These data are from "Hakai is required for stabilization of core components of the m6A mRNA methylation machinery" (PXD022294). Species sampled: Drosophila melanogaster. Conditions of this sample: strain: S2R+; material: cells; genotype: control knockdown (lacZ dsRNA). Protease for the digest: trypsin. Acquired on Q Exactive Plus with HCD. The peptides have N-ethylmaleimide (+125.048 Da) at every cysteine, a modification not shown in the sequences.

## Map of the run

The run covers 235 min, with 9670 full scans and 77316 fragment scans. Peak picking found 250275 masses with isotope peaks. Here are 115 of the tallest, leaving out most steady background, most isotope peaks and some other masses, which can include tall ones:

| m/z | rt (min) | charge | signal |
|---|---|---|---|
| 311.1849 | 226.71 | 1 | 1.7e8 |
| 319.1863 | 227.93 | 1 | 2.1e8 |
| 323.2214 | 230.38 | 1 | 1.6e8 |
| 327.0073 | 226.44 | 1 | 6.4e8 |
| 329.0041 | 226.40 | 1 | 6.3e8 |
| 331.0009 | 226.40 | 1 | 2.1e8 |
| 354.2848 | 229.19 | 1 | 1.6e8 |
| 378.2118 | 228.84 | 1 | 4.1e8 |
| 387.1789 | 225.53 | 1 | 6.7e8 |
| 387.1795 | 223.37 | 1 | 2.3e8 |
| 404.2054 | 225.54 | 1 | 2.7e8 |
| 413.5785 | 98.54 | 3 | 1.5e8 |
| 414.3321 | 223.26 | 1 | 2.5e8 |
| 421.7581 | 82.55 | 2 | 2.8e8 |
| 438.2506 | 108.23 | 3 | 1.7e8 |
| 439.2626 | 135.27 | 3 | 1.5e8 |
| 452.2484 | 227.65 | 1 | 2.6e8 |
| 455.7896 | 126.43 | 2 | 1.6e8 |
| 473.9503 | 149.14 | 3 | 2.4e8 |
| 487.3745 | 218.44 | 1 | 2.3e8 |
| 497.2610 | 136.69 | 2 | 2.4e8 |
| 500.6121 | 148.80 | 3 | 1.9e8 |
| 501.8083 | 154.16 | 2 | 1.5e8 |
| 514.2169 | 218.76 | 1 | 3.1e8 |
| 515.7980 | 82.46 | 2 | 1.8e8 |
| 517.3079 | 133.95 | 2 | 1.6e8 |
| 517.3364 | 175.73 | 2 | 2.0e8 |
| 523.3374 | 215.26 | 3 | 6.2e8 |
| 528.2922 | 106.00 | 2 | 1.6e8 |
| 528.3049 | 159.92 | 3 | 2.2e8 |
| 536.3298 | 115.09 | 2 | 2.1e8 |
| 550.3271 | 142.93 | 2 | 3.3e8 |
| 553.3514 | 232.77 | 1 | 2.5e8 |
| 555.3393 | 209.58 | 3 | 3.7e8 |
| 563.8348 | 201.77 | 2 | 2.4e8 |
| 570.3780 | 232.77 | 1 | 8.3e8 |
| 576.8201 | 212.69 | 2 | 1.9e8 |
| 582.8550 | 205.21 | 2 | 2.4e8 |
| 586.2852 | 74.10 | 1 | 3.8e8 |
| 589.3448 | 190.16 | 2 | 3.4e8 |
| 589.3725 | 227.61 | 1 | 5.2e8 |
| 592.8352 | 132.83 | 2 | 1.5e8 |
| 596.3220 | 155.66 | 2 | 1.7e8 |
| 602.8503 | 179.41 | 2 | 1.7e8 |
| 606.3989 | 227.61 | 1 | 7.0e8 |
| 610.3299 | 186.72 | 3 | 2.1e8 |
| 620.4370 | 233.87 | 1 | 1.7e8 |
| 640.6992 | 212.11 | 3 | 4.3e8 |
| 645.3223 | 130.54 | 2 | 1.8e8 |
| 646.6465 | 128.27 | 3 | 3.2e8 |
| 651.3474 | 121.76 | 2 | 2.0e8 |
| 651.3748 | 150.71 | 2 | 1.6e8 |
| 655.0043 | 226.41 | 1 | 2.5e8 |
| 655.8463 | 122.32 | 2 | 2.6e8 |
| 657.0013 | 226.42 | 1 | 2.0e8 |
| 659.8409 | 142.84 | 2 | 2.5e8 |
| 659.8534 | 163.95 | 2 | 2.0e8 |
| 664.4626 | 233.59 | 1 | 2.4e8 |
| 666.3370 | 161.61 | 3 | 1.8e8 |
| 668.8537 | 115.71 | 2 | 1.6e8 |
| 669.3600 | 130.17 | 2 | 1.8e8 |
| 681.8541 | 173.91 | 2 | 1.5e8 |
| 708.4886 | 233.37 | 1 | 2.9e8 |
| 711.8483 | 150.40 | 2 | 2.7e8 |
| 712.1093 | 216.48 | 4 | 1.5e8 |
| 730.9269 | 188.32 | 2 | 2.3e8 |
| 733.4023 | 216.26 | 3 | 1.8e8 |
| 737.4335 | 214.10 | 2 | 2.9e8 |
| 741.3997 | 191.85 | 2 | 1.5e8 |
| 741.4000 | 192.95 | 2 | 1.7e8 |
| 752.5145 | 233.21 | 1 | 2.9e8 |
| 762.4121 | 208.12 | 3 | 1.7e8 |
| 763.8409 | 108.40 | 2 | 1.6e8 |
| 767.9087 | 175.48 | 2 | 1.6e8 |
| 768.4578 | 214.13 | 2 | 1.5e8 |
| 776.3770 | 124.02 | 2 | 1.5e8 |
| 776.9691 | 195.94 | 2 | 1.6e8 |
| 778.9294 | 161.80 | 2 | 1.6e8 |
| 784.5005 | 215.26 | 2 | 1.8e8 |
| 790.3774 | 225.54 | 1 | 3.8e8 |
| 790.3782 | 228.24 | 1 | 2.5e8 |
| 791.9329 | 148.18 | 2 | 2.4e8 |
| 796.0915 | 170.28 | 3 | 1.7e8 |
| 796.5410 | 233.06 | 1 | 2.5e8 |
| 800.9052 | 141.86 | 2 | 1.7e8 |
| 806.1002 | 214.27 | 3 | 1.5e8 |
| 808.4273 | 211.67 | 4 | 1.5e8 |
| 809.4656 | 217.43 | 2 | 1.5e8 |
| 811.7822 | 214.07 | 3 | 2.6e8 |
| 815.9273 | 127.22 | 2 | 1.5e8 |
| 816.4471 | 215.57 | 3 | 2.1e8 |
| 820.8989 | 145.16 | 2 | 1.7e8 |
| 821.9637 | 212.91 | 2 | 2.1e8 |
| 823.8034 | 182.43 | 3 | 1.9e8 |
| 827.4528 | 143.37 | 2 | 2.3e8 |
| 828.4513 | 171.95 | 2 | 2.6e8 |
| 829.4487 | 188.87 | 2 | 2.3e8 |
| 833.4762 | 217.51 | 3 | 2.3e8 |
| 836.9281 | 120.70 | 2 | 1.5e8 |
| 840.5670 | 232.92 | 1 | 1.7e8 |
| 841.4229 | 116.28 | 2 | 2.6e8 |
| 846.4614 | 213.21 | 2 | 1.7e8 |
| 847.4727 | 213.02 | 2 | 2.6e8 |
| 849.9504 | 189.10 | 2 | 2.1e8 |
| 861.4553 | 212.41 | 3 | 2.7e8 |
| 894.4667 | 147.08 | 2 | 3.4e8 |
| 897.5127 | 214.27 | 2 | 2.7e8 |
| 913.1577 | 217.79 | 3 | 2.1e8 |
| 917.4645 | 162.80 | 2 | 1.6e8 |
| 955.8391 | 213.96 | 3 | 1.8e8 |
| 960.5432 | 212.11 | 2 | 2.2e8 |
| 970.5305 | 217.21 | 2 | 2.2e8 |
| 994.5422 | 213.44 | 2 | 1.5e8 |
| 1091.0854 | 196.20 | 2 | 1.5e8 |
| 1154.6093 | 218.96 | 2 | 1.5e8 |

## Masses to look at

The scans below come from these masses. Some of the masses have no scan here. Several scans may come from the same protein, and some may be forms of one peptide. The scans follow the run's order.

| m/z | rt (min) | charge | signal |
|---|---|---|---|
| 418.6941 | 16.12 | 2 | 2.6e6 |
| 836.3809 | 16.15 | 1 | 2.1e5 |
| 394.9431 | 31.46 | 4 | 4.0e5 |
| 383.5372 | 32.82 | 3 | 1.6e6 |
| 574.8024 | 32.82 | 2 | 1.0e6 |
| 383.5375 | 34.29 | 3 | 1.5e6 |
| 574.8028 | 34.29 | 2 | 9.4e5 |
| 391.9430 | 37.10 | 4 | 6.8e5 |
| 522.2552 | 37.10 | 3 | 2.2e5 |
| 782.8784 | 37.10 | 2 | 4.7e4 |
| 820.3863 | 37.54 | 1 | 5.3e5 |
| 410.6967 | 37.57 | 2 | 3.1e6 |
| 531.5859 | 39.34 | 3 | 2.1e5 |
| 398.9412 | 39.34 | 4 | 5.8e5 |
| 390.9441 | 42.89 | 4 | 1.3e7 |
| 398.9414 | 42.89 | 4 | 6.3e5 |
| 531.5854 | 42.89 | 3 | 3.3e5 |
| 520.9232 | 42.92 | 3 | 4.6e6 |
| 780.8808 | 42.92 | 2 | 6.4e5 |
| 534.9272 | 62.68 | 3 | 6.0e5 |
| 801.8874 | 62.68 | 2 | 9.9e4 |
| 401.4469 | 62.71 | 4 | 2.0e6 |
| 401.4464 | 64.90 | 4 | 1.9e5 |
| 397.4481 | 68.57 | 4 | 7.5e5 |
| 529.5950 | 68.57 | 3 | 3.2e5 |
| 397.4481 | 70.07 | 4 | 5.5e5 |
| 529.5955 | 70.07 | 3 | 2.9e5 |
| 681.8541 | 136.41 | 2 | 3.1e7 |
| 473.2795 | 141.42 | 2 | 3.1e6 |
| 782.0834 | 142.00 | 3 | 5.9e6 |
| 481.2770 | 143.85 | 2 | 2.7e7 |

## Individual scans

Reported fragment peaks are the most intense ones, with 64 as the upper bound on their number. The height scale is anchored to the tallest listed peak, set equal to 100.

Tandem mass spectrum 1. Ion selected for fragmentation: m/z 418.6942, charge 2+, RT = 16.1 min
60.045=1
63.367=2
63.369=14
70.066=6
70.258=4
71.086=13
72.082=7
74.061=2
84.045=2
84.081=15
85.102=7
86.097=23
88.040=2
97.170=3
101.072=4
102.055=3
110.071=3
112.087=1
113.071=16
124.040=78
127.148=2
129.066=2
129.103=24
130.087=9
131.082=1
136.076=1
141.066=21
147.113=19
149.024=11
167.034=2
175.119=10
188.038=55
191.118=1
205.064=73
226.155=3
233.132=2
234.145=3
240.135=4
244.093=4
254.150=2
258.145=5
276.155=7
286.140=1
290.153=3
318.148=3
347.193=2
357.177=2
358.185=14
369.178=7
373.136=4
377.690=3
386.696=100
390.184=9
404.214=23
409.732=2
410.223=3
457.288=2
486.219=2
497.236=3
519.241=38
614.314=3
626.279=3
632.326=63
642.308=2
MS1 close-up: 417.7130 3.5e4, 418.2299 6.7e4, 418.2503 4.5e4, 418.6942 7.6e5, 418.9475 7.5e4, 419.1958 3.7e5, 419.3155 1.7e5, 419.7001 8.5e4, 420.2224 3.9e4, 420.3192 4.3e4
Best candidate: GM(+15.99)IDGAEK
Confidence: high, 99%
Competing matches: none
Protein: Hypoxia up-regulated protein 1 (Grp170, O46067)
Peaks accounted for: 84.045 [immonium E-H2O], 84.081 [immonium K-NH3], 86.097 [immonium L/I], 88.040 [immonium D], 102.055 [immonium E], 129.103 [y1-H2O], 130.087 [y1-NH3], 141.066 [b2-CH4SO], 147.113 [y1], 205.064 [b2], 244.093 [int DGA], 254.150 [b3-CH4SO], 258.145 [y2-H2O], 276.155 [y2], 286.140 [int IDG], 290.153 [a3], 318.148 [b3], 347.193 [y3], 357.177 [int IDGA], 358.185 [y7-CH4SO++], 369.178 [b4-CH4SO], 373.136 [int DGAE], 386.696 [p-CH4SO++], 390.184 [y7++], 404.214 [y4], 497.236 [b6-CH4SO], 519.241 [y5], 614.314 [y6-H2O], 626.279 [b7-CH4SO], 632.326 [y6]

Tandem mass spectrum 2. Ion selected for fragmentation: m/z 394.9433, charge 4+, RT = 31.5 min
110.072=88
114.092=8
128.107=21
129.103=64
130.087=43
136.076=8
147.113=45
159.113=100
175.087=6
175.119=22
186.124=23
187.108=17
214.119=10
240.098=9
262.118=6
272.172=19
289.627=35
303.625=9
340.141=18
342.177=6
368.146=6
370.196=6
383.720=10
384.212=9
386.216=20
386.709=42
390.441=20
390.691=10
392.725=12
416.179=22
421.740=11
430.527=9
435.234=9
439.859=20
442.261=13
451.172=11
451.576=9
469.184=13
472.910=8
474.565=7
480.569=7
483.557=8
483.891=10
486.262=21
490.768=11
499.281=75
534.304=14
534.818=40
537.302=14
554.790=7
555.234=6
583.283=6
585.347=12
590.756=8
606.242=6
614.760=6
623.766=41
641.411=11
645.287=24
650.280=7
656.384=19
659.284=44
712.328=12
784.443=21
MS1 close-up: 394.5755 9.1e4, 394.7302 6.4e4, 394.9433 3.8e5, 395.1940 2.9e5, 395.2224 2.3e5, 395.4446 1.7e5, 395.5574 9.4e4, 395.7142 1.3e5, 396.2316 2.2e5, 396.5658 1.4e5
Best candidate: HW(+15.99)EHEERPEAIK
Confidence: medium, 70%
Competing matches: H(+15.99)WEHEERPEAIK (very low, 5%); another sequence or form (very low, 25%)
These differ only in where the modification sits.
Protein: Hypoxia up-regulated protein 1 (Grp170, O46067), if the peptide is right
Peaks accounted for (best match): 110.072 [immonium H], 129.103 [y1-H2O], 130.087 [y1-NH3], 147.113 [y1], 303.625 [b4++], 340.141 [b2], 368.146 [b5++], 370.196 [y9+++], 390.441 [p-H2O++++], 390.691 [p-H2O++++ M+1], 416.179 [b9+++], 421.740 [y7++], 439.859 [b10+++], 451.172 [b3-H2O], 469.184 [b3], 480.569 [y11+++], 486.262 [y8++], 554.790 [y9++], 606.242 [b4], 614.760 [b9-H2O++], 623.766 [b9++], 650.280 [b10-H2O++], 659.284 [b10++]

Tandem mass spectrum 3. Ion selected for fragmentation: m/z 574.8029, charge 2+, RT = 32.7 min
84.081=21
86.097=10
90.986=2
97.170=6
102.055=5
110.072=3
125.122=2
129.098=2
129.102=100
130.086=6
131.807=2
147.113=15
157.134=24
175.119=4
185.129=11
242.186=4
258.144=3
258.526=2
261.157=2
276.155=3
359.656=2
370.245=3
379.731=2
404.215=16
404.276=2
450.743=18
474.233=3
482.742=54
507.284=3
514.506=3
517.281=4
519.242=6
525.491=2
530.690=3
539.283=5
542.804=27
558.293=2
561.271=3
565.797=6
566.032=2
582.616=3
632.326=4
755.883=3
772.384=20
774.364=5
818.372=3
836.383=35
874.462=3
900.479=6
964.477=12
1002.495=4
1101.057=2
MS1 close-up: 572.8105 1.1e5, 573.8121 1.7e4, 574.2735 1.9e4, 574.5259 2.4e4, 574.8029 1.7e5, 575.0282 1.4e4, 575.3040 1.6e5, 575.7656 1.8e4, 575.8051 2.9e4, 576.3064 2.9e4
Relative to scan 1, this peptide measures about 312.22 Da heavier. Recurring here: scan 1's y1, y2, y4, y5 and y6. Moved by the same mass: that scan's b2 to 517.281 (b5 here).
Best candidate: ALKGM(+15.99)IDGAEK
Confidence: high, 99%
Competing matches: none
Protein: Hypoxia up-regulated protein 1 (Grp170, O46067)
Peaks accounted for: 84.081 [immonium K-NH3], 86.097 [immonium L/I], 102.055 [immonium E], 129.102 [y1-H2O], 130.086 [y1-NH3], 147.113 [y1], 157.134 [a2], 185.129 [b2], 242.186 [int LK], 258.144 [y2-H2O], 276.155 [y2], 370.245 [b4], 404.215 [y4], 450.743 [y9-CH4SO++], 474.233 [y9-NH3++], 482.742 [y9++], 507.284 [y10-CH4SO++], 517.281 [b5], 519.242 [y5], 539.283 [y10++], 542.804 [p-CH4SO++], 565.797 [p-H2O++], 632.326 [y6], 772.384 [y8-CH4SO], 818.372 [y8-H2O], 836.383 [y8], 900.479 [y9-CH4SO], 964.477 [y9], 1002.495 [b10]

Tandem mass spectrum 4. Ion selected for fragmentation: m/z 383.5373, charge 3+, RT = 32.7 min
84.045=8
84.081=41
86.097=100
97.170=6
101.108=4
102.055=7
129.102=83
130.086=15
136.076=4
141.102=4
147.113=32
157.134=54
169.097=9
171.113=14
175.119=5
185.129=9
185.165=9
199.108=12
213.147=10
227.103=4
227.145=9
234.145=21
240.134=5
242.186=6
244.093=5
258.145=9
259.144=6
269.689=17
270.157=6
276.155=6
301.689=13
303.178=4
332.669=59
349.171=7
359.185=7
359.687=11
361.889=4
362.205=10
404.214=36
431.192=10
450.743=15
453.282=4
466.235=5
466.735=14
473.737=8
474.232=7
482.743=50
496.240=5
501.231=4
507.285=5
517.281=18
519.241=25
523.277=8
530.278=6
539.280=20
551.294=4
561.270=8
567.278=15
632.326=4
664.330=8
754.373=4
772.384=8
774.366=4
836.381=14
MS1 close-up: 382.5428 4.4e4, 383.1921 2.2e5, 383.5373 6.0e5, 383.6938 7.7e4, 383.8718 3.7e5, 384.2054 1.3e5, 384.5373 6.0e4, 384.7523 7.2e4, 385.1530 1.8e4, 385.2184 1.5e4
Same neutral mass as scan 3, at another charge and at about the same time. Shared peaks include scan 3's y1, y2, y4, y5, y6, y8, y9++ and y10++.
Best candidate: ALKGM(+15.99)IDGAEK
Confidence: high, 99%
Competing matches: none
Protein: Hypoxia up-regulated protein 1 (Grp170, O46067)
Peaks accounted for: 84.045 [immonium E-H2O], 84.081 [immonium K-NH3], 86.097 [immonium L/I], 101.108 [immonium K], 102.055 [immonium E], 129.102 [y1-H2O], 130.086 [y1-NH3], 147.113 [y1], 157.134 [a2], 185.129 [b2], 242.186 [int LK], 244.093 [int DGA], 258.145 [y2-H2O], 259.144 [b5++], 276.155 [y2], 362.205 [p-CH4SO+++], 404.214 [y4], 450.743 [y9-CH4SO++], 453.282 [b5-CH4SO], 473.737 [y9-H2O++], 474.232 [y9-NH3++], 482.743 [y9++], 501.231 [y5-H2O], 507.285 [y10-CH4SO++], 517.281 [b5], 519.241 [y5], 530.278 [y10-H2O++], 539.280 [y10++], 632.326 [y6], 772.384 [y8-CH4SO], 836.381 [y8]

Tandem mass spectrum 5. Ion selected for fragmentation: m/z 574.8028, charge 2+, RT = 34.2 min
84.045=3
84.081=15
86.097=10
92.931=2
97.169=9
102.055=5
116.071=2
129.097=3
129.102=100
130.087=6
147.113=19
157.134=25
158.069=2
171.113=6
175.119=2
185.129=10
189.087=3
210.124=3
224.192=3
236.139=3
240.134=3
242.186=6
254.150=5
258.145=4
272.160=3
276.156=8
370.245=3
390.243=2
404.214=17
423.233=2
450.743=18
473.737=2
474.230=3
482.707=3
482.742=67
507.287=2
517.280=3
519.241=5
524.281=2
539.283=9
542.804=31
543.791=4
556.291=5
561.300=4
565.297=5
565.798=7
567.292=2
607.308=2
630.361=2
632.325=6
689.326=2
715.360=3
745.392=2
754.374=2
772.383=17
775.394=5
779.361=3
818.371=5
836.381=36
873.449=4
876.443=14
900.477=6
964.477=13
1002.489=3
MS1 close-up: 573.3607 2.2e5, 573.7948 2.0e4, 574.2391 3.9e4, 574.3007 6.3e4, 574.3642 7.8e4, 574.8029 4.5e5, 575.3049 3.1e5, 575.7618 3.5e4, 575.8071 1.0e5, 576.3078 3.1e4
The same precursor as scan 3, but 2 min later. Shared peaks include that scan's y2, y4, y5, y6, y8, y9, y9++ and y10++.
Best candidate: ALKGM(+15.99)IDGAEK
Confidence: high, 99%
Competing matches: none
Protein: Hypoxia up-regulated protein 1 (Grp170, O46067)
Peaks accounted for: 84.045 [immonium E-H2O], 84.081 [immonium K-NH3], 86.097 [immonium L/I], 102.055 [immonium E], 129.102 [y1-H2O], 130.087 [y1-NH3], 147.113 [y1], 157.134 [a2], 185.129 [b2], 242.186 [int LK], 258.145 [y2-H2O], 276.156 [y2], 370.245 [b4], 404.214 [y4], 450.743 [y9-CH4SO++], 473.737 [y9-H2O++], 474.230 [y9-NH3++], 482.742 [y9++], 507.287 [y10-CH4SO++], 517.280 [b5], 519.241 [y5], 539.283 [y10++], 542.804 [p-CH4SO++], 565.798 [p-H2O++], 630.361 [b6], 632.325 [y6], 715.360 [y7-CH4SO], 745.392 [b7], 772.383 [y8-CH4SO], 779.361 [y7], 818.371 [y8-H2O], 836.381 [y8], 873.449 [b9], 900.477 [y9-CH4SO], 964.477 [y9], 1002.489 [b10]

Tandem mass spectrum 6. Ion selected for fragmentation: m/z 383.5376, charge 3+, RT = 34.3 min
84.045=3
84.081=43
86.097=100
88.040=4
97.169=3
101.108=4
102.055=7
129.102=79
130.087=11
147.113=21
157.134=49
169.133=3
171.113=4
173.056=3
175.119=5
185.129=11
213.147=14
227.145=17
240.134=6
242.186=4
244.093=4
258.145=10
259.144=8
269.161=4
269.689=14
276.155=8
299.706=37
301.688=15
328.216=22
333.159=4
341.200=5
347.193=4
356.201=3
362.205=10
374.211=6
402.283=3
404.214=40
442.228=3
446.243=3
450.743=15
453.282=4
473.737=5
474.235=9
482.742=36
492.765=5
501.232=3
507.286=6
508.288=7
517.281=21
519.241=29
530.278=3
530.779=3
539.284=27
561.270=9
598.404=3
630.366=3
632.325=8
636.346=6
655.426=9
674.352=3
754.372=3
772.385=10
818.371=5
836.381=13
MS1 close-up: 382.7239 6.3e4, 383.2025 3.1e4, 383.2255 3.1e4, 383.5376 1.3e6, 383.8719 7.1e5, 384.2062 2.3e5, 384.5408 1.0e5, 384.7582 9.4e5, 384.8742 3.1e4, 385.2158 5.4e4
The same neutral mass as scan 5, at another charge and at about the same time. Shared peaks include scan 5's y1, y2, y4, y5, y6, y8, y9++ and y10++.
Best candidate: ALKGM(+15.99)IDGAEK
Confidence: high, 99%
Competing matches: none
Protein: Hypoxia up-regulated protein 1 (Grp170, O46067)
Peaks accounted for: 84.045 [immonium E-H2O], 84.081 [immonium K-NH3], 86.097 [immonium L/I], 88.040 [immonium D], 101.108 [immonium K], 102.055 [immonium E], 129.102 [y1-H2O], 130.087 [y1-NH3], 147.113 [y1], 157.134 [a2], 173.056 [int DG], 185.129 [b2], 242.186 [int LK], 244.093 [int DGA], 258.145 [y2-H2O], 259.144 [b5++], 276.155 [y2], 333.159 [int KGM(+15.99)], 347.193 [y3], 362.205 [p-CH4SO+++], 404.214 [y4], 446.243 [int LKGM(+15.99)], 450.743 [y9-CH4SO++], 453.282 [b5-CH4SO], 473.737 [y9-H2O++], 482.742 [y9++], 501.232 [y5-H2O], 507.286 [y10-CH4SO++], 517.281 [b5], 519.241 [y5], 530.278 [y10-H2O++], 530.779 [y10-H2O++ M+1], 539.284 [y10++], 630.366 [b6], 632.325 [y6], 772.385 [y8-CH4SO], 818.371 [y8-H2O], 836.381 [y8]

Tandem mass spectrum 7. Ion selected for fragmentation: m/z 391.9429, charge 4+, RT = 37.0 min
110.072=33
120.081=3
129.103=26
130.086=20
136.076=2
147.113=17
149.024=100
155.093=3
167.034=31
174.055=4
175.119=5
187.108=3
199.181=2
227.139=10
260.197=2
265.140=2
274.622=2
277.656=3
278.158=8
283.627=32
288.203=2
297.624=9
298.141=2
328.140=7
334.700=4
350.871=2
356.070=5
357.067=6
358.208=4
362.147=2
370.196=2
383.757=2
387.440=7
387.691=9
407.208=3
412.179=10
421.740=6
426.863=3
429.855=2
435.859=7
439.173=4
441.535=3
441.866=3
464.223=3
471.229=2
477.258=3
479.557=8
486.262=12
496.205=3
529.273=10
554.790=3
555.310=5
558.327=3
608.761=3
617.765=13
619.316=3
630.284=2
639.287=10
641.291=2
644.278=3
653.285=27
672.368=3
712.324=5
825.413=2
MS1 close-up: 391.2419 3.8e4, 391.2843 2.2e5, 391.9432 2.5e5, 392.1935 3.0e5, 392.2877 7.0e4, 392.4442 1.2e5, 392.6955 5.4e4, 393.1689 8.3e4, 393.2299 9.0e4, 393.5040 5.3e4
Best candidate: HW(+3.99)EHEERPEAIK
Confidence: fairly high, 90%
Competing matches: none
Protein: Hypoxia up-regulated protein 1 (Grp170, O46067)
Peaks accounted for: 110.072 [immonium H], 129.103 [y1-H2O], 130.086 [y1-NH3], 147.113 [y1], 260.197 [y2], 297.624 [b4++], 298.141 [int PEA], 328.140 [b2], 362.147 [b5++], 370.196 [y9+++], 387.440 [p-H2O++++], 387.691 [p-H2O++++ M+1], 412.179 [b9+++], 421.740 [y7++], 435.859 [b10+++], 439.173 [b3-H2O], 477.258 [y8-H2O++], 486.262 [y8++], 496.205 [b7-NH3++], 554.790 [y9++], 608.761 [b9-H2O++], 617.765 [b9++], 619.316 [y10++], 644.278 [b10-H2O++], 653.285 [b10++]

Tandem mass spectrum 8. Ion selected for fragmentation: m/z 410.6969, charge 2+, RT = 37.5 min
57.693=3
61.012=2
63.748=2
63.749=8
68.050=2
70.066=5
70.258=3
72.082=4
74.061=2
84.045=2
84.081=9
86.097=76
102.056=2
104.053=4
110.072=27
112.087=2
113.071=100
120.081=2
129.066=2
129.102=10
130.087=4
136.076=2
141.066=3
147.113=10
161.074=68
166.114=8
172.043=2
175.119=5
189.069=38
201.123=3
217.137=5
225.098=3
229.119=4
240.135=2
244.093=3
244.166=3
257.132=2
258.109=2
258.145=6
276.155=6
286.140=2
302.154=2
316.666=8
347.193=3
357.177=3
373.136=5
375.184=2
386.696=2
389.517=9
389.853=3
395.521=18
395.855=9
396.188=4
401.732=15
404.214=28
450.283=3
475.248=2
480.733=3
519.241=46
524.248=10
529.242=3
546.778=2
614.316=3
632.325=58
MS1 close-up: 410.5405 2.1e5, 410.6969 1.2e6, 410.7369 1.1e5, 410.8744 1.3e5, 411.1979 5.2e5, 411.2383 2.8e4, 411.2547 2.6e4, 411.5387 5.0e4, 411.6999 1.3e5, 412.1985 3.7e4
Relative to scan 1, this peptide measures about 15.99 Da lighter. The peaks in common include that scan's y1, y2, y3, y4, y5 and y6. Shifted by that mass: scan 1's b2 to 189.069, b3 to 302.154.
Best candidate: GMIDGAEK
Confidence: high, 99%
Competing matches: none
Protein: Hypoxia up-regulated protein 1 (Grp170, O46067)
Peaks accounted for: 84.045 [immonium E-H2O], 84.081 [immonium K-NH3], 86.097 [immonium L/I], 102.056 [immonium E], 104.053 [immonium M], 129.066 [int GA], 129.102 [y1-H2O], 130.087 [y1-NH3], 147.113 [y1], 161.074 [a2], 189.069 [b2], 201.123 [int ID-CO], 229.119 [int ID], 244.093 [int DGA], 258.109 [int GAE], 258.145 [y2-H2O], 276.155 [y2], 286.140 [int IDG], 302.154 [b3], 316.666 [y6++], 347.193 [y3], 357.177 [int IDGA], 373.136 [int DGAE], 404.214 [y4], 519.241 [y5], 614.316 [y6-H2O], 632.325 [y6]

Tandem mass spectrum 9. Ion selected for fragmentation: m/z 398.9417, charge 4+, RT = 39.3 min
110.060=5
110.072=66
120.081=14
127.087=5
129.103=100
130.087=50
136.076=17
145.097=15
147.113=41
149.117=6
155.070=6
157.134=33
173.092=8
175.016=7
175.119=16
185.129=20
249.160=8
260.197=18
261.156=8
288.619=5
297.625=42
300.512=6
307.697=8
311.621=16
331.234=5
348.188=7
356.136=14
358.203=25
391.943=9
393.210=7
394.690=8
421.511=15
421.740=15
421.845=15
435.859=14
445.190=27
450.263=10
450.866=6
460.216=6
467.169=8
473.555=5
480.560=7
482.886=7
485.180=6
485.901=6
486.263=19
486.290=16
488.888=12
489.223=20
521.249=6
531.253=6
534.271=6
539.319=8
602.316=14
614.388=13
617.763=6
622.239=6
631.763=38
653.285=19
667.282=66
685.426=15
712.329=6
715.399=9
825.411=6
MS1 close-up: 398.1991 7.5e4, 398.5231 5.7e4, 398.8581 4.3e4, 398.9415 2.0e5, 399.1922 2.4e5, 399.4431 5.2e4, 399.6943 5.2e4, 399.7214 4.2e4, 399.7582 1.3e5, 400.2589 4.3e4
Compared with scan 7, the neutral mass is about 28.00 Da heavier. Recurring here: that scan's y1, y2, y7++ and y8++. Shifted by that mass, divided by the ion's charge: that scan's b2 to 356.136, b4++ to 311.621, b9++ to 631.763, b9+++ to 421.511, b10++ to 667.282.
Best candidate: HW(+31.99)EHEERPEAIK
Confidence: fairly high, 90%
Competing matches: none
Protein: Hypoxia up-regulated protein 1 (Grp170, O46067)
Peaks accounted for: 110.072 [immonium H], 129.103 [y1-H2O], 130.087 [y1-NH3], 147.113 [y1], 157.134 [int AI-CO], 185.129 [int AI], 260.197 [y2], 311.621 [b4++], 331.234 [y3], 356.136 [b2], 421.511 [b9+++], 421.740 [y7++], 421.845 [b9+++ M+1], 445.190 [b10+++], 467.169 [b3-H2O], 482.886 [b11+++], 485.180 [b3], 485.901 [y11+++], 486.263 [y8++], 539.319 [y5-H2O], 622.239 [b4], 631.763 [b9++], 667.282 [b10++]

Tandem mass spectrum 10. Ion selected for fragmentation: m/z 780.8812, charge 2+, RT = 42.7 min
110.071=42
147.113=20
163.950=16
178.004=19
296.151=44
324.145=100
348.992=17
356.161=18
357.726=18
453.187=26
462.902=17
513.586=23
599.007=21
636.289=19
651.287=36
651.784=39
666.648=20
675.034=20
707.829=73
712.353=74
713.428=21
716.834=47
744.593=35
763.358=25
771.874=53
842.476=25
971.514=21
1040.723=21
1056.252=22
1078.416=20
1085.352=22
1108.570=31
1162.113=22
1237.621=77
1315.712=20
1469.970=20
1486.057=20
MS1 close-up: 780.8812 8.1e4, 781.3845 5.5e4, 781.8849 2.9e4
Relative to scan 7, this peptide measures about 3.99 Da lighter. The peaks in common include scan 7's y1. Moved by the same mass, divided by the ion's charge: scan 7's b2 to 324.145, b10++ to 651.287.
Best candidate: HWEHEERPEAIK
Confidence: high, 99%
Competing matches: none
Protein: Hypoxia up-regulated protein 1 (Grp170, O46067)
Peaks accounted for: 110.071 [immonium H], 147.113 [y1], 296.151 [a2], 324.145 [b2], 453.187 [b3], 651.287 [b10++], 651.784 [b10++ M+1], 707.829 [b11++], 712.353 [y11++], 713.428 [y6], 771.874 [p-H2O++], 842.476 [y7], 971.514 [y8], 1108.570 [y9], 1237.621 [y10]

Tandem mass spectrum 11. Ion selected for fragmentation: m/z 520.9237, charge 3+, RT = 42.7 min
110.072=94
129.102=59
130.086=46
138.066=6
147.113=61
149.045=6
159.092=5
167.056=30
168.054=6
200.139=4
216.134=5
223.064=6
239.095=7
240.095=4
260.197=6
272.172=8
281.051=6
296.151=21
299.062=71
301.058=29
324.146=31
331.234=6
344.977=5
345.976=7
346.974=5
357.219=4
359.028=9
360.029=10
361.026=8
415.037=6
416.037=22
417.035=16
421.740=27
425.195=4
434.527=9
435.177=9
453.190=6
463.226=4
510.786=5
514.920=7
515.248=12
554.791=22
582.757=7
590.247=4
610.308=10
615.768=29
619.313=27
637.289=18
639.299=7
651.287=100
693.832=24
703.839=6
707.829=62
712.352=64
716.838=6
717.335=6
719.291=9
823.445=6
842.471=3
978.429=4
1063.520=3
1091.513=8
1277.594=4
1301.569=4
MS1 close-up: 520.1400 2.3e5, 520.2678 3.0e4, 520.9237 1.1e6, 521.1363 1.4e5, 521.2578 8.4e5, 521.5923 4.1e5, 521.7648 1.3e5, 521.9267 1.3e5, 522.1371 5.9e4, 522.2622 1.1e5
The same neutral mass as scan 10, at another charge and at about the same time. Shared peaks include that scan's b2, b3, b10++, b11++, y1, y7 and y11++.
Best candidate: HWEHEERPEAIK
Confidence: high, 99%
Competing matches: none
Protein: Hypoxia up-regulated protein 1 (Grp170, O46067)
Peaks accounted for: 110.072 [immonium H], 129.102 [y1-H2O], 130.086 [y1-NH3], 147.113 [y1], 159.092 [immonium W], 260.197 [y2], 296.151 [a2], 324.146 [b2], 331.234 [y3], 357.219 [y6++], 421.740 [y7++], 425.195 [a3], 435.177 [b3-H2O], 453.190 [b3], 514.920 [p-H2O+++], 515.248 [p-NH3+++], 554.791 [y9++], 590.247 [b4], 610.308 [y10-H2O++], 615.768 [b9++], 619.313 [y10++], 651.287 [b10++], 703.839 [y11-NH3++], 707.829 [b11++], 712.352 [y11++], 719.291 [b5], 842.471 [y7], 1301.569 [b10]

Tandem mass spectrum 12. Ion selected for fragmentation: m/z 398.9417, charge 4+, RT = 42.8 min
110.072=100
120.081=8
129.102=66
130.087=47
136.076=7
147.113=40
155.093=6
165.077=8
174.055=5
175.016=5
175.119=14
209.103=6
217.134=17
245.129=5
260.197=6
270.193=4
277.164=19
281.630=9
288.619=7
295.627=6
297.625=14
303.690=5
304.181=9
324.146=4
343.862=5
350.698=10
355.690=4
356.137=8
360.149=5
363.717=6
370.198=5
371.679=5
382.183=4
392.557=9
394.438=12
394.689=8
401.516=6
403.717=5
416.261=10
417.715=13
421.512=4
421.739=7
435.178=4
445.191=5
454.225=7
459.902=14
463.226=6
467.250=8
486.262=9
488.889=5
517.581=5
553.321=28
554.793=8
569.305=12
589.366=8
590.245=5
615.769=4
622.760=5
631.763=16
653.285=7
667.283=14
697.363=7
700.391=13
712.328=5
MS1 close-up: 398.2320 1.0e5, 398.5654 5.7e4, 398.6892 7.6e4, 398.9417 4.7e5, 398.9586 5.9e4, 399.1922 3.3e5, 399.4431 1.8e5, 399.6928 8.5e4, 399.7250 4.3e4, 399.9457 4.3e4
Same precursor as scan 9, but 4 min later. Recurring here: that scan's b9++, b9+++, b10++, b10+++, y1, y2, y7++ and y8++.
Best candidate: HW(+31.99)EHEERPEAIK
Confidence: low, 60%
Competing matches: another sequence or form (low, 40%)
Protein: Hypoxia up-regulated protein 1 (Grp170, O46067), if the peptide is right
Peaks accounted for: 110.072 [immonium H], 129.102 [y1-H2O], 130.087 [y1-NH3], 147.113 [y1], 260.197 [y2], 356.137 [b2], 370.198 [y9+++], 394.438 [p-H2O++++], 394.689 [p-NH3++++], 421.512 [b9+++], 421.739 [y7++], 445.191 [b10+++], 486.262 [y8++], 554.793 [y9++], 622.760 [b9-H2O++], 631.763 [b9++], 667.283 [b10++]

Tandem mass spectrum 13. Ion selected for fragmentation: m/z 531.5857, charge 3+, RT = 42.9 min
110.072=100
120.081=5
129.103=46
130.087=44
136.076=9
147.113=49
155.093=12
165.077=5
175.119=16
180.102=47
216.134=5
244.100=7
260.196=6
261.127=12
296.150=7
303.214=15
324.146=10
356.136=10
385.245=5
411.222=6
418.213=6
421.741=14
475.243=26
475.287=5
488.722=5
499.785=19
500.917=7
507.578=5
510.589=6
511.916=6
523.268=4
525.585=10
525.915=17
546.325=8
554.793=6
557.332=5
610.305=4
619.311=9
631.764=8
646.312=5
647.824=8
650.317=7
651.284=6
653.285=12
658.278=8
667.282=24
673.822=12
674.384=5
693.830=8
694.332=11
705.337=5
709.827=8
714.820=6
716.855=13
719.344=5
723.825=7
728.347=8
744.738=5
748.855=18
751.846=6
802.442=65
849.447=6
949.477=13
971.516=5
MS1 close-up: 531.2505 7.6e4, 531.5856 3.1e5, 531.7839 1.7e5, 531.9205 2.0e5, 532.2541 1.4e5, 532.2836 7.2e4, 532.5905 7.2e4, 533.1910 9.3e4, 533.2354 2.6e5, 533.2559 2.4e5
Same neutral mass as scan 9, at another charge, but 4 min later. The peaks in common include that scan's b2, b9++, b10++, y1, y2 and y7++.
Best candidate: HW(+31.99)EHEERPEAIK
Confidence: fairly high, 90%
Competing matches: none
Protein: Hypoxia up-regulated protein 1 (Grp170, O46067)
Peaks accounted for: 110.072 [immonium H], 129.103 [y1-H2O], 130.087 [y1-NH3], 147.113 [y1], 260.196 [y2], 356.136 [b2], 411.222 [int PEAI], 421.741 [y7++], 525.585 [p-H2O+++], 525.915 [p-NH3+++], 554.793 [y9++], 557.332 [y5], 610.305 [y10-H2O++], 619.311 [y10++], 631.764 [b9++], 658.278 [b10-H2O++], 667.282 [b10++], 714.820 [b11-H2O++], 719.344 [y11-H2O++], 723.825 [b11++], 728.347 [y11++], 971.516 [y8]

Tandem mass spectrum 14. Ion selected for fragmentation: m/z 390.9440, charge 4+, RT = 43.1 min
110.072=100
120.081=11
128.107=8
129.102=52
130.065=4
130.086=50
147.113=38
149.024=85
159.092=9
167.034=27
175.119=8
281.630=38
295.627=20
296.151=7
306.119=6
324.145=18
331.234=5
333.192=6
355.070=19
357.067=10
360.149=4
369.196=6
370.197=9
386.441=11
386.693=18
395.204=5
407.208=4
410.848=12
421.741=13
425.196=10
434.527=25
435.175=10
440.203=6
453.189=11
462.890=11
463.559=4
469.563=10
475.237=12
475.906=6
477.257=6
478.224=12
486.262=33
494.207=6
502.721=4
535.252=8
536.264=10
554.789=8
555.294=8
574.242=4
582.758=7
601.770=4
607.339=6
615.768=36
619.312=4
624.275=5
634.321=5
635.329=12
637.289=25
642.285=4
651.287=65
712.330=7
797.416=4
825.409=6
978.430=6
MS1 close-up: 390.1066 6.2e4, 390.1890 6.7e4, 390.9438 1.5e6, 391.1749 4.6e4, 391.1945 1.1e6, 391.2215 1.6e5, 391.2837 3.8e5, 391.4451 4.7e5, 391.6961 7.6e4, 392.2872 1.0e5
The same neutral mass as scan 10, at another charge and at about the same time. Shared peaks include that scan's b2, b3, b10++ and y1.
Best candidate: HWEHEERPEAIK
Confidence: high, 99%
Competing matches: none
Protein: Hypoxia up-regulated protein 1 (Grp170, O46067)
Peaks accounted for: 110.072 [immonium H], 129.102 [y1-H2O], 130.086 [y1-NH3], 147.113 [y1], 159.092 [immonium W], 295.627 [b4++], 296.151 [a2], 324.145 [b2], 331.234 [y3], 360.149 [b5++], 370.197 [y9+++], 386.441 [p-H2O++++], 386.693 [p-H2O++++ M+1], 410.848 [b9+++], 421.741 [y7++], 425.196 [a3], 434.527 [b10+++], 435.175 [b3-H2O], 453.189 [b3], 475.237 [y11+++], 477.257 [y8-H2O++], 486.262 [y8++], 494.207 [b7-NH3++], 502.721 [b7++], 554.789 [y9++], 555.294 [y9++ M+1], 615.768 [b9++], 619.312 [y10++], 642.285 [b10-H2O++], 651.287 [b10++]

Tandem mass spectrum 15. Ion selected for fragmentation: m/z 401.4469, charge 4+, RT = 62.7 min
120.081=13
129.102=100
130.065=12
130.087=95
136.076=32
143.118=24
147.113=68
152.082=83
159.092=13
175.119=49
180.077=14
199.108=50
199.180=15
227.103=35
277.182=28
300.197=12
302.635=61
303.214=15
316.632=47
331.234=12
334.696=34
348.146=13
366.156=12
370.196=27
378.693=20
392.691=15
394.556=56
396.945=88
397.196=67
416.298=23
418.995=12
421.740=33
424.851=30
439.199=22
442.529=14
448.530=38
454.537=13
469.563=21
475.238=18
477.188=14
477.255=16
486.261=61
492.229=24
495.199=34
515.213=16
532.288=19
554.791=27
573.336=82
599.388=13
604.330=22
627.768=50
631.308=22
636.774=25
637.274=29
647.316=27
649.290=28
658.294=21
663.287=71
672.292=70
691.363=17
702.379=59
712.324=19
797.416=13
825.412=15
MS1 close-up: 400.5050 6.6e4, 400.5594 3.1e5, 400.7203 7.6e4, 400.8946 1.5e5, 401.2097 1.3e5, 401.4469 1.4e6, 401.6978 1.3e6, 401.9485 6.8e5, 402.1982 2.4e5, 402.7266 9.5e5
Compared with scan 11, this peptide measures about 42.01 Da heavier. Shared peaks include that scan's y1, y3, y7++ and y9++. Shifted by that mass, divided by the ion's charge: scan 11's b2 to 366.156, b3 to 495.199, b9++ to 636.774, b10++ to 672.292.
Best candidate: (+42.01)-HWEHEERPEAIK
Confidence: fairly high, 85%
Competing matches: another sequence or form (very low, 15%)
Protein: Hypoxia up-regulated protein 1 (Grp170, O46067)
Peaks accounted for: 129.102 [y1-H2O], 130.087 [y1-NH3], 147.113 [y1], 152.082 [a1], 159.092 [immonium W], 180.077 [b1], 199.108 [int PE-CO], 227.103 [int PE], 316.632 [b4++], 331.234 [y3], 348.146 [b2-H2O], 366.156 [b2], 370.196 [y9+++], 396.945 [p-H2O++++], 397.196 [p-H2O++++ M+1], 421.740 [y7++], 424.851 [b9+++], 448.530 [b10+++], 475.238 [y11+++], 477.188 [b3-H2O], 477.255 [y8-H2O++], 486.261 [y8++], 495.199 [b3], 515.213 [b7-NH3++], 554.791 [y9++], 627.768 [b9-H2O++], 636.774 [b9++], 637.274 [b9++ M+1], 663.287 [b10-H2O++], 672.292 [b10++]

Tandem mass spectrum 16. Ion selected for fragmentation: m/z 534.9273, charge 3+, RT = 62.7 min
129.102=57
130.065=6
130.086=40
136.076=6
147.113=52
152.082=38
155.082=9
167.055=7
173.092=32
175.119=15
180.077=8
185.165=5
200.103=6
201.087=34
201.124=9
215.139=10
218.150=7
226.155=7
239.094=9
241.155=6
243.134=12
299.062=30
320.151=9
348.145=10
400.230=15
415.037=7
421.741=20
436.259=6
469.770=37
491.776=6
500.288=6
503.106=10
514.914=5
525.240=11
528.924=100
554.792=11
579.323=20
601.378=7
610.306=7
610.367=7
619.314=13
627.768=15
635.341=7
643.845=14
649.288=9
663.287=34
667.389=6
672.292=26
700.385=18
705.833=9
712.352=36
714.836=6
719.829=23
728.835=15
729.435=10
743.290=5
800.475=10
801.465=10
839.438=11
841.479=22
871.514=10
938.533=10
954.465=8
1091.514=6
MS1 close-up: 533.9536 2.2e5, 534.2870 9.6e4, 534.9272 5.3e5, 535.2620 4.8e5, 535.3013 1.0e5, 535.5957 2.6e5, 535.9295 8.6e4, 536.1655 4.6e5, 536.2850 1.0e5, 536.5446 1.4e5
The same neutral mass as scan 15, in a different charge state and at about the same time. Recurring here: that scan's b1, b10++, y1, y7++ and y9++.
Best candidate: (+42.01)-HWEHEERPEAIK
Confidence: fairly high, 90%
Competing matches: none
Protein: Hypoxia up-regulated protein 1 (Grp170, O46067)
Peaks accounted for: 129.102 [y1-H2O], 130.086 [y1-NH3], 147.113 [y1], 152.082 [a1], 173.092 [int EA-CO], 180.077 [b1], 201.087 [int EA], 348.145 [b2-H2O], 421.741 [y7++], 528.924 [p-H2O+++], 554.792 [y9++], 610.306 [y10-H2O++], 619.314 [y10++], 627.768 [b9-H2O++], 663.287 [b10-H2O++], 672.292 [b10++], 712.352 [y11++], 719.829 [b11-H2O++], 728.835 [b11++], 743.290 [b5-H2O]

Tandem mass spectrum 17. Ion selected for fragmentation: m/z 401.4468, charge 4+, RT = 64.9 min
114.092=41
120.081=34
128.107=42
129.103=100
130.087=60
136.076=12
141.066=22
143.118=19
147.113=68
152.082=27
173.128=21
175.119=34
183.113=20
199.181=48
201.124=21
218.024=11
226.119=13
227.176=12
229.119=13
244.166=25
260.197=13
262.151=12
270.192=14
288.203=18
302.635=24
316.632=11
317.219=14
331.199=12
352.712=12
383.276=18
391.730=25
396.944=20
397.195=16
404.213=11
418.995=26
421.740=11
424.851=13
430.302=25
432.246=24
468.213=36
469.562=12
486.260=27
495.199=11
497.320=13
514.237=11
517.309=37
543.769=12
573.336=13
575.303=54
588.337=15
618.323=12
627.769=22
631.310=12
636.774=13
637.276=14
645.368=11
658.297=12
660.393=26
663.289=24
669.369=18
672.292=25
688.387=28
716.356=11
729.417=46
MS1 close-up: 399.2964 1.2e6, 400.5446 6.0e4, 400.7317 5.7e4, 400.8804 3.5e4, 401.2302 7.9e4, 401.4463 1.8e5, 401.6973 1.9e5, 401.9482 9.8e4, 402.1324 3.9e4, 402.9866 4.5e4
Same precursor as scan 15, but 2 min later. Recurring here: that scan's b3, b4++, b9++, b9+++, b10++, y1, y7++ and y8++.
Best candidate: (+42.01)-HWEHEERPEAIK
Confidence: fairly high, 85%
Competing matches: another sequence or form (very low, 15%)
Protein: Hypoxia up-regulated protein 1 (Grp170, O46067)
Peaks accounted for: 129.103 [y1-H2O], 130.087 [y1-NH3], 147.113 [y1], 152.082 [a1], 260.197 [y2], 316.632 [b4++], 396.944 [p-H2O++++], 397.195 [p-H2O++++ M+1], 421.740 [y7++], 424.851 [b9+++], 486.260 [y8++], 495.199 [b3], 627.769 [b9-H2O++], 636.774 [b9++], 637.276 [b9++ M+1], 663.289 [b10-H2O++], 672.292 [b10++]

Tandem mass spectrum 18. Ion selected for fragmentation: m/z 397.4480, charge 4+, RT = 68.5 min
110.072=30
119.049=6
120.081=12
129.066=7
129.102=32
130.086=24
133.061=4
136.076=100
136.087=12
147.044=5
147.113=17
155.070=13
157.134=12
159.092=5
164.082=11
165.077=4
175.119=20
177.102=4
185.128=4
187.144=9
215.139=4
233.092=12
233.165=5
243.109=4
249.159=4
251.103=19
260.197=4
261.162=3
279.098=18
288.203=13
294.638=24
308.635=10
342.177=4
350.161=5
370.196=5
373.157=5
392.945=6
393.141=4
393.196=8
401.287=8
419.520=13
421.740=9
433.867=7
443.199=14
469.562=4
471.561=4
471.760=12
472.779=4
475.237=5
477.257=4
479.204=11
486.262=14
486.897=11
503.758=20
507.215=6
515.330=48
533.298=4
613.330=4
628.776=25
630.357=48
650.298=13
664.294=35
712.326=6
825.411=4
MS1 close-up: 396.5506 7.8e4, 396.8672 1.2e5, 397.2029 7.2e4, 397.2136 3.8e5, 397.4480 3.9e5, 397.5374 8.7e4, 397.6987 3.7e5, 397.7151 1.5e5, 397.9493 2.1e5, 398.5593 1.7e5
Compared with scan 11, the neutral mass is about 26.01 Da heavier. Recurring here: scan 11's y1, y2 and y7++. Shifted by that mass, divided by the ion's charge: scan 11's b2 to 350.161, b3 to 479.204, b9++ to 628.776, b10++ to 664.294.
Best candidate: (+26.02)-HWEHEERPEAIK
Confidence: fairly high, 85%
Competing matches: another sequence or form (very low, 15%)
Protein: Hypoxia up-regulated protein 1 (Grp170, O46067)
Peaks accounted for: 110.072 [immonium H], 129.102 [y1-H2O], 130.086 [y1-NH3], 136.087 [a1], 147.113 [y1], 159.092 [immonium W], 164.082 [b1], 260.197 [y2], 308.635 [b4++], 350.161 [b2], 370.196 [y9+++], 373.157 [b5++], 392.945 [p-H2O++++], 393.196 [p-NH3++++], 419.520 [b9+++], 421.740 [y7++], 443.199 [b10+++], 475.237 [y11+++], 477.257 [y8-H2O++], 479.204 [b3], 486.262 [y8++], 507.215 [b7-NH3++], 628.776 [b9++], 664.294 [b10++], 712.326 [b11-NH3++]

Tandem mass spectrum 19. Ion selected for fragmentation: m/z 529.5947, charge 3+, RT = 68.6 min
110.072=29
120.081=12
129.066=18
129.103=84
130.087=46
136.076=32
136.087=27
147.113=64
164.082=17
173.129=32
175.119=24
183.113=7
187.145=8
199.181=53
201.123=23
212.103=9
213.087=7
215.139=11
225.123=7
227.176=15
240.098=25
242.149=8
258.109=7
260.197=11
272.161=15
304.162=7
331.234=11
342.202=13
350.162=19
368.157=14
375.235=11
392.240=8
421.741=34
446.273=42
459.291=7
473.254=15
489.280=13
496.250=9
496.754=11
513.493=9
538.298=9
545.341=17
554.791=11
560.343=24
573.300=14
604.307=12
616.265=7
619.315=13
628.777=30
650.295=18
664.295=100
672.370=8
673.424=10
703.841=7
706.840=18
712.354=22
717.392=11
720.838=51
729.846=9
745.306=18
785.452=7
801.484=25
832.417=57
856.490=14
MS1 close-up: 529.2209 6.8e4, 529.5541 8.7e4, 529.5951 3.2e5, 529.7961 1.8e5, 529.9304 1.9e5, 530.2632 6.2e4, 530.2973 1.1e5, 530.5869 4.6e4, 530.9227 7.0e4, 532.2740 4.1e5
Same neutral mass as scan 18, in a different charge state and at about the same time. The peaks in common include that scan's b1, b2, b9++, b10++, y1, y2 and y7++.
Best candidate: (+26.02)-HWEHEERPEAIK
Confidence: fairly high, 85%
Competing matches: another sequence or form (very low, 15%)
Protein: Hypoxia up-regulated protein 1 (Grp170, O46067)
Peaks accounted for: 110.072 [immonium H], 129.103 [y1-H2O], 130.087 [y1-NH3], 136.087 [a1], 147.113 [y1], 164.082 [b1], 260.197 [y2], 331.234 [y3], 350.162 [b2], 421.741 [y7++], 554.791 [y9++], 616.265 [b4], 619.315 [y10++], 628.777 [b9++], 664.295 [b10++], 703.841 [y11-NH3++], 712.354 [y11++], 720.838 [b11++], 745.306 [b5]

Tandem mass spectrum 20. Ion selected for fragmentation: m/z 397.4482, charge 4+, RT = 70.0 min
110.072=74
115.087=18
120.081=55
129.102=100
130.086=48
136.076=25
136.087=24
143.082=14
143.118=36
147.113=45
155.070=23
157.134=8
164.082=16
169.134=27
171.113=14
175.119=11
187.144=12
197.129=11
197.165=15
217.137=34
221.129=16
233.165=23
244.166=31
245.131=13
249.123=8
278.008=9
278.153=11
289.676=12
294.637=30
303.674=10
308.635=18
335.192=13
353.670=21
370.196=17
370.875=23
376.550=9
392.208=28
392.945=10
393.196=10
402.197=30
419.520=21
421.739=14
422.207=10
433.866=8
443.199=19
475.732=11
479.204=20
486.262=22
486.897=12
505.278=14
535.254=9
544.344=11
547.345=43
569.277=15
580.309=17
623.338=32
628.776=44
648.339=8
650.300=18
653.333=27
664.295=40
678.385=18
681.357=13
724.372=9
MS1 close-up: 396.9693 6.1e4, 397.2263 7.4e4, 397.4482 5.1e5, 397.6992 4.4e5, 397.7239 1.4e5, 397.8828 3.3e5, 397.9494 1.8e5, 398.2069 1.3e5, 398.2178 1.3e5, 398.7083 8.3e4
The same precursor as scan 18. Shared peaks include scan 18's b9++, b9+++, b10++, b10+++, y1, y7++, y8++ and y9+++.
Best candidate: (+26.02)-HWEHEERPEAIK
Confidence: fairly high, 85%
Competing matches: another sequence or form (very low, 15%)
Protein: Hypoxia up-regulated protein 1 (Grp170, O46067)
Peaks accounted for: 110.072 [immonium H], 129.102 [y1-H2O], 130.086 [y1-NH3], 136.087 [a1], 147.113 [y1], 164.082 [b1], 308.635 [b4++], 370.196 [y9+++], 392.945 [p-H2O++++], 393.196 [p-NH3++++], 419.520 [b9+++], 421.739 [y7++], 443.199 [b10+++], 479.204 [b3], 486.262 [y8++], 628.776 [b9++], 664.295 [b10++]

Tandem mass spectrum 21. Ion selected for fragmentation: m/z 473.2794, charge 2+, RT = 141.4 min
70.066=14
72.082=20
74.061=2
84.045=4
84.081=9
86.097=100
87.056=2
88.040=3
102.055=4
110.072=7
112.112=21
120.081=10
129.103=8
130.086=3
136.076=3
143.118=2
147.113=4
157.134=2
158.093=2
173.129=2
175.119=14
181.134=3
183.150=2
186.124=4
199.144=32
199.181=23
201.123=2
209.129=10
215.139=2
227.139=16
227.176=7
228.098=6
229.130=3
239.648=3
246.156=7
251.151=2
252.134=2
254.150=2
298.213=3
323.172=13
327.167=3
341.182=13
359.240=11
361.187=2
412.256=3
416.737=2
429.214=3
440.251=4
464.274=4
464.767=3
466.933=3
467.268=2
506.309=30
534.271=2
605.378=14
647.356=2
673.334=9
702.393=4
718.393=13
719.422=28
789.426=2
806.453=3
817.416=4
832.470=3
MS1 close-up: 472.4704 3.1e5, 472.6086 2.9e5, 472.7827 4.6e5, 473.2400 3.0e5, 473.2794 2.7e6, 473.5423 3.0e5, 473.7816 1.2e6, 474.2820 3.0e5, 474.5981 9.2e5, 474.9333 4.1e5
Best candidate: (+26.02)-LSNVFLAR
Confidence: fairly high, 85%
Competing matches: another sequence or form (very low, 15%)
Protein: Hypoxia up-regulated protein 1 (Grp170, O46067)
Peaks accounted for: 72.082 [immonium V], 86.097 [immonium L/I], 87.056 [immonium N], 112.112 [a1], 120.081 [immonium F], 158.093 [y1-NH3], 175.119 [y1], 199.144 [a2], 209.129 [b2-H2O], 227.139 [b2], 229.130 [y2-NH3], 246.156 [y2], 323.172 [b3-H2O], 341.182 [b3], 359.240 [y3], 361.187 [int NVF], 412.256 [a4], 440.251 [b4], 464.274 [p-H2O++], 464.767 [p-NH3++], 506.309 [y4], 605.378 [y5], 702.393 [y6-NH3], 719.422 [y6], 789.426 [y7-NH3], 806.453 [y7]

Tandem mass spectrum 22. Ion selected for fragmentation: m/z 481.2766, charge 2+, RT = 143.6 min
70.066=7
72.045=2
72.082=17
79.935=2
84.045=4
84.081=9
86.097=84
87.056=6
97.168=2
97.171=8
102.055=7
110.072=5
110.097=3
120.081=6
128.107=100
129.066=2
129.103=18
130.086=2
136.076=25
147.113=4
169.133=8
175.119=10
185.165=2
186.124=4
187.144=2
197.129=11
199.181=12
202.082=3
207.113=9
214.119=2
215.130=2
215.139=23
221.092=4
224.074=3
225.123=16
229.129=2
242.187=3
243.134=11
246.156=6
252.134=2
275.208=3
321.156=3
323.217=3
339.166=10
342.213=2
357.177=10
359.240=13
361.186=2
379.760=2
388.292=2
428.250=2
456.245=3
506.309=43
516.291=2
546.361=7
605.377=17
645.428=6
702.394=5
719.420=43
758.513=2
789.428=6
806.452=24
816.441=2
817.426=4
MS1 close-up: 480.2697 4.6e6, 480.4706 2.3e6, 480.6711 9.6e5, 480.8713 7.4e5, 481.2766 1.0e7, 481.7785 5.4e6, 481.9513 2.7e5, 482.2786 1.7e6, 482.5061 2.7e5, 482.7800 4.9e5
Relative to scan 21, this peptide measures about 15.99 Da heavier. The peaks in common include that scan's y1, y2, y3, y4, y5, y6 and y7. Shifted by that mass: scan 21's b2 to 243.134, b3 to 357.177, b4 to 456.245.
Best candidate: (+42.01)-LSNVFLAR
Confidence: fairly high, 90%
Competing matches: none
Protein: Hypoxia up-regulated protein 1 (Grp170, O46067)
Peaks accounted for: 72.082 [immonium V], 86.097 [immonium L/I], 87.056 [immonium N], 120.081 [immonium F], 128.107 [a1], 175.119 [y1], 186.124 [int NV-CO], 202.082 [int SN], 214.119 [int NV], 215.139 [a2], 225.123 [b2-H2O], 229.129 [y2-NH3], 243.134 [b2], 246.156 [y2], 339.166 [b3-H2O], 342.213 [y3-NH3], 357.177 [b3], 359.240 [y3], 361.186 [int NVF], 428.250 [a4], 456.245 [b4], 506.309 [y4], 605.377 [y5], 702.394 [y6-NH3], 719.420 [y6], 789.428 [y7-NH3], 806.452 [y7]

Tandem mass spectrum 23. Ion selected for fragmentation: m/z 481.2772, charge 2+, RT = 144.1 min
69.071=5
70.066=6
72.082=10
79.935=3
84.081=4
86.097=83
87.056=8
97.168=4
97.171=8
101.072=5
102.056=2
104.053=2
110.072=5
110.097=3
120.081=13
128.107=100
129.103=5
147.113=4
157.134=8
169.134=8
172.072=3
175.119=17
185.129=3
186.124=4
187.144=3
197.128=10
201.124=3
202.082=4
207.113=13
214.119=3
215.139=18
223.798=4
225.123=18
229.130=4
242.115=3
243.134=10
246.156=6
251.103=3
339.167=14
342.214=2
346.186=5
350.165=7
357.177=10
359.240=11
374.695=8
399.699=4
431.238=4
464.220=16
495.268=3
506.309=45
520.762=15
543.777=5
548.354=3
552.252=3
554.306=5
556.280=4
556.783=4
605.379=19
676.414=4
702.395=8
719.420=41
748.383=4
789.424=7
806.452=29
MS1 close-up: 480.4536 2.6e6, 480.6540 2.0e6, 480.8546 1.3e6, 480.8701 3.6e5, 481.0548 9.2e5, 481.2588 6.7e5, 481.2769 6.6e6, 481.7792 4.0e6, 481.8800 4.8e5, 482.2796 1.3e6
Same precursor as scan 22 and at about the same time. The peaks in common include scan 22's b3, y1, y2, y3, y4, y5, y6 and y7.
Best candidate: (+42.01)-LSNVFLAR
Confidence: fairly high, 90%
Competing matches: none
Protein: Hypoxia up-regulated protein 1 (Grp170, O46067)
Peaks accounted for: 72.082 [immonium V], 86.097 [immonium L/I], 87.056 [immonium N], 120.081 [immonium F], 128.107 [a1], 157.134 [int LA-CO], 175.119 [y1], 185.129 [int LA], 186.124 [int NV-CO], 202.082 [int SN], 214.119 [int NV], 215.139 [a2], 225.123 [b2-H2O], 229.130 [y2-NH3], 243.134 [b2], 246.156 [y2], 339.167 [b3-H2O], 342.214 [y3-NH3], 357.177 [b3], 359.240 [y3], 506.309 [y4], 605.379 [y5], 702.395 [y6-NH3], 719.420 [y6], 789.424 [y7-NH3], 806.452 [y7]

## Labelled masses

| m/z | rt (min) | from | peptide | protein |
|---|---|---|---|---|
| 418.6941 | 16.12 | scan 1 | GM(+15.99)IDGAEK | Grp170 |
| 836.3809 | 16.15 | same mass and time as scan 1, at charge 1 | GM(+15.99)IDGAEK | Grp170 |
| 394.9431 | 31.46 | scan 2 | HW(+15.99)EHEERPEAIK (uncertain) | Grp170, if the peptide is right |
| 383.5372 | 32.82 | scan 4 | ALKGM(+15.99)IDGAEK | Grp170 |
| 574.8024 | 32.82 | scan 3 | ALKGM(+15.99)IDGAEK | Grp170 |
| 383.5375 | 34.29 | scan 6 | ALKGM(+15.99)IDGAEK | Grp170 |
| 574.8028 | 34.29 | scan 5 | ALKGM(+15.99)IDGAEK | Grp170 |
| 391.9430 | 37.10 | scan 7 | HW(+3.99)EHEERPEAIK | Grp170 |
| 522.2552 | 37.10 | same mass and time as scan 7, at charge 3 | HW(+3.99)EHEERPEAIK | Grp170 |
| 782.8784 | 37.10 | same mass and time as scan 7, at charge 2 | HW(+3.99)EHEERPEAIK | Grp170 |
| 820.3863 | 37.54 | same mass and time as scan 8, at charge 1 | GMIDGAEK | Grp170 |
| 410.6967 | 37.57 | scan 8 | GMIDGAEK | Grp170 |
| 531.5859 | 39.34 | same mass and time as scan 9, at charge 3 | HW(+31.99)EHEERPEAIK | Grp170 |
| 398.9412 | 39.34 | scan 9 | HW(+31.99)EHEERPEAIK | Grp170 |
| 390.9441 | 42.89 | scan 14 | HWEHEERPEAIK | Grp170 |
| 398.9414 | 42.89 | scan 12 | HW(+31.99)EHEERPEAIK (uncertain) | Grp170, if the peptide is right |
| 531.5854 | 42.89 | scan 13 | HW(+31.99)EHEERPEAIK | Grp170 |
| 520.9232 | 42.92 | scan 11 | HWEHEERPEAIK | Grp170 |
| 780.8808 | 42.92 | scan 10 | HWEHEERPEAIK | Grp170 |
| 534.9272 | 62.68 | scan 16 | (+42.01)-HWEHEERPEAIK | Grp170 |
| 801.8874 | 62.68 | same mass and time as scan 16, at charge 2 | (+42.01)-HWEHEERPEAIK | Grp170 |
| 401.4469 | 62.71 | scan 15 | (+42.01)-HWEHEERPEAIK | Grp170 |
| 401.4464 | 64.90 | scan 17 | (+42.01)-HWEHEERPEAIK | Grp170 |
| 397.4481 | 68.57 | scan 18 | (+26.02)-HWEHEERPEAIK | Grp170 |
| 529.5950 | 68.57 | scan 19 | (+26.02)-HWEHEERPEAIK | Grp170 |
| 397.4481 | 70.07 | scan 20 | (+26.02)-HWEHEERPEAIK | Grp170 |
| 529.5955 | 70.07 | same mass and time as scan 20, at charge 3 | (+26.02)-HWEHEERPEAIK | Grp170 |
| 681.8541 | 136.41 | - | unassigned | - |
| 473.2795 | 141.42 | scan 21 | (+26.02)-LSNVFLAR | Grp170 |
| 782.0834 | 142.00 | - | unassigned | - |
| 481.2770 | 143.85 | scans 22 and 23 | (+42.01)-LSNVFLAR | Grp170 |

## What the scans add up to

- Scans 1, 3, 4, 5, 6, 7, 8, 9, 10, 11, 13, 14, 15, 16, 17, 18, 19, 20, 21, 22 and 23: 4 peptides of Hypoxia up-regulated protein 1 (Grp170, O46067). These scans cover residues 742-772 of its 923 residues. Scans 2 and 12 may belong here too.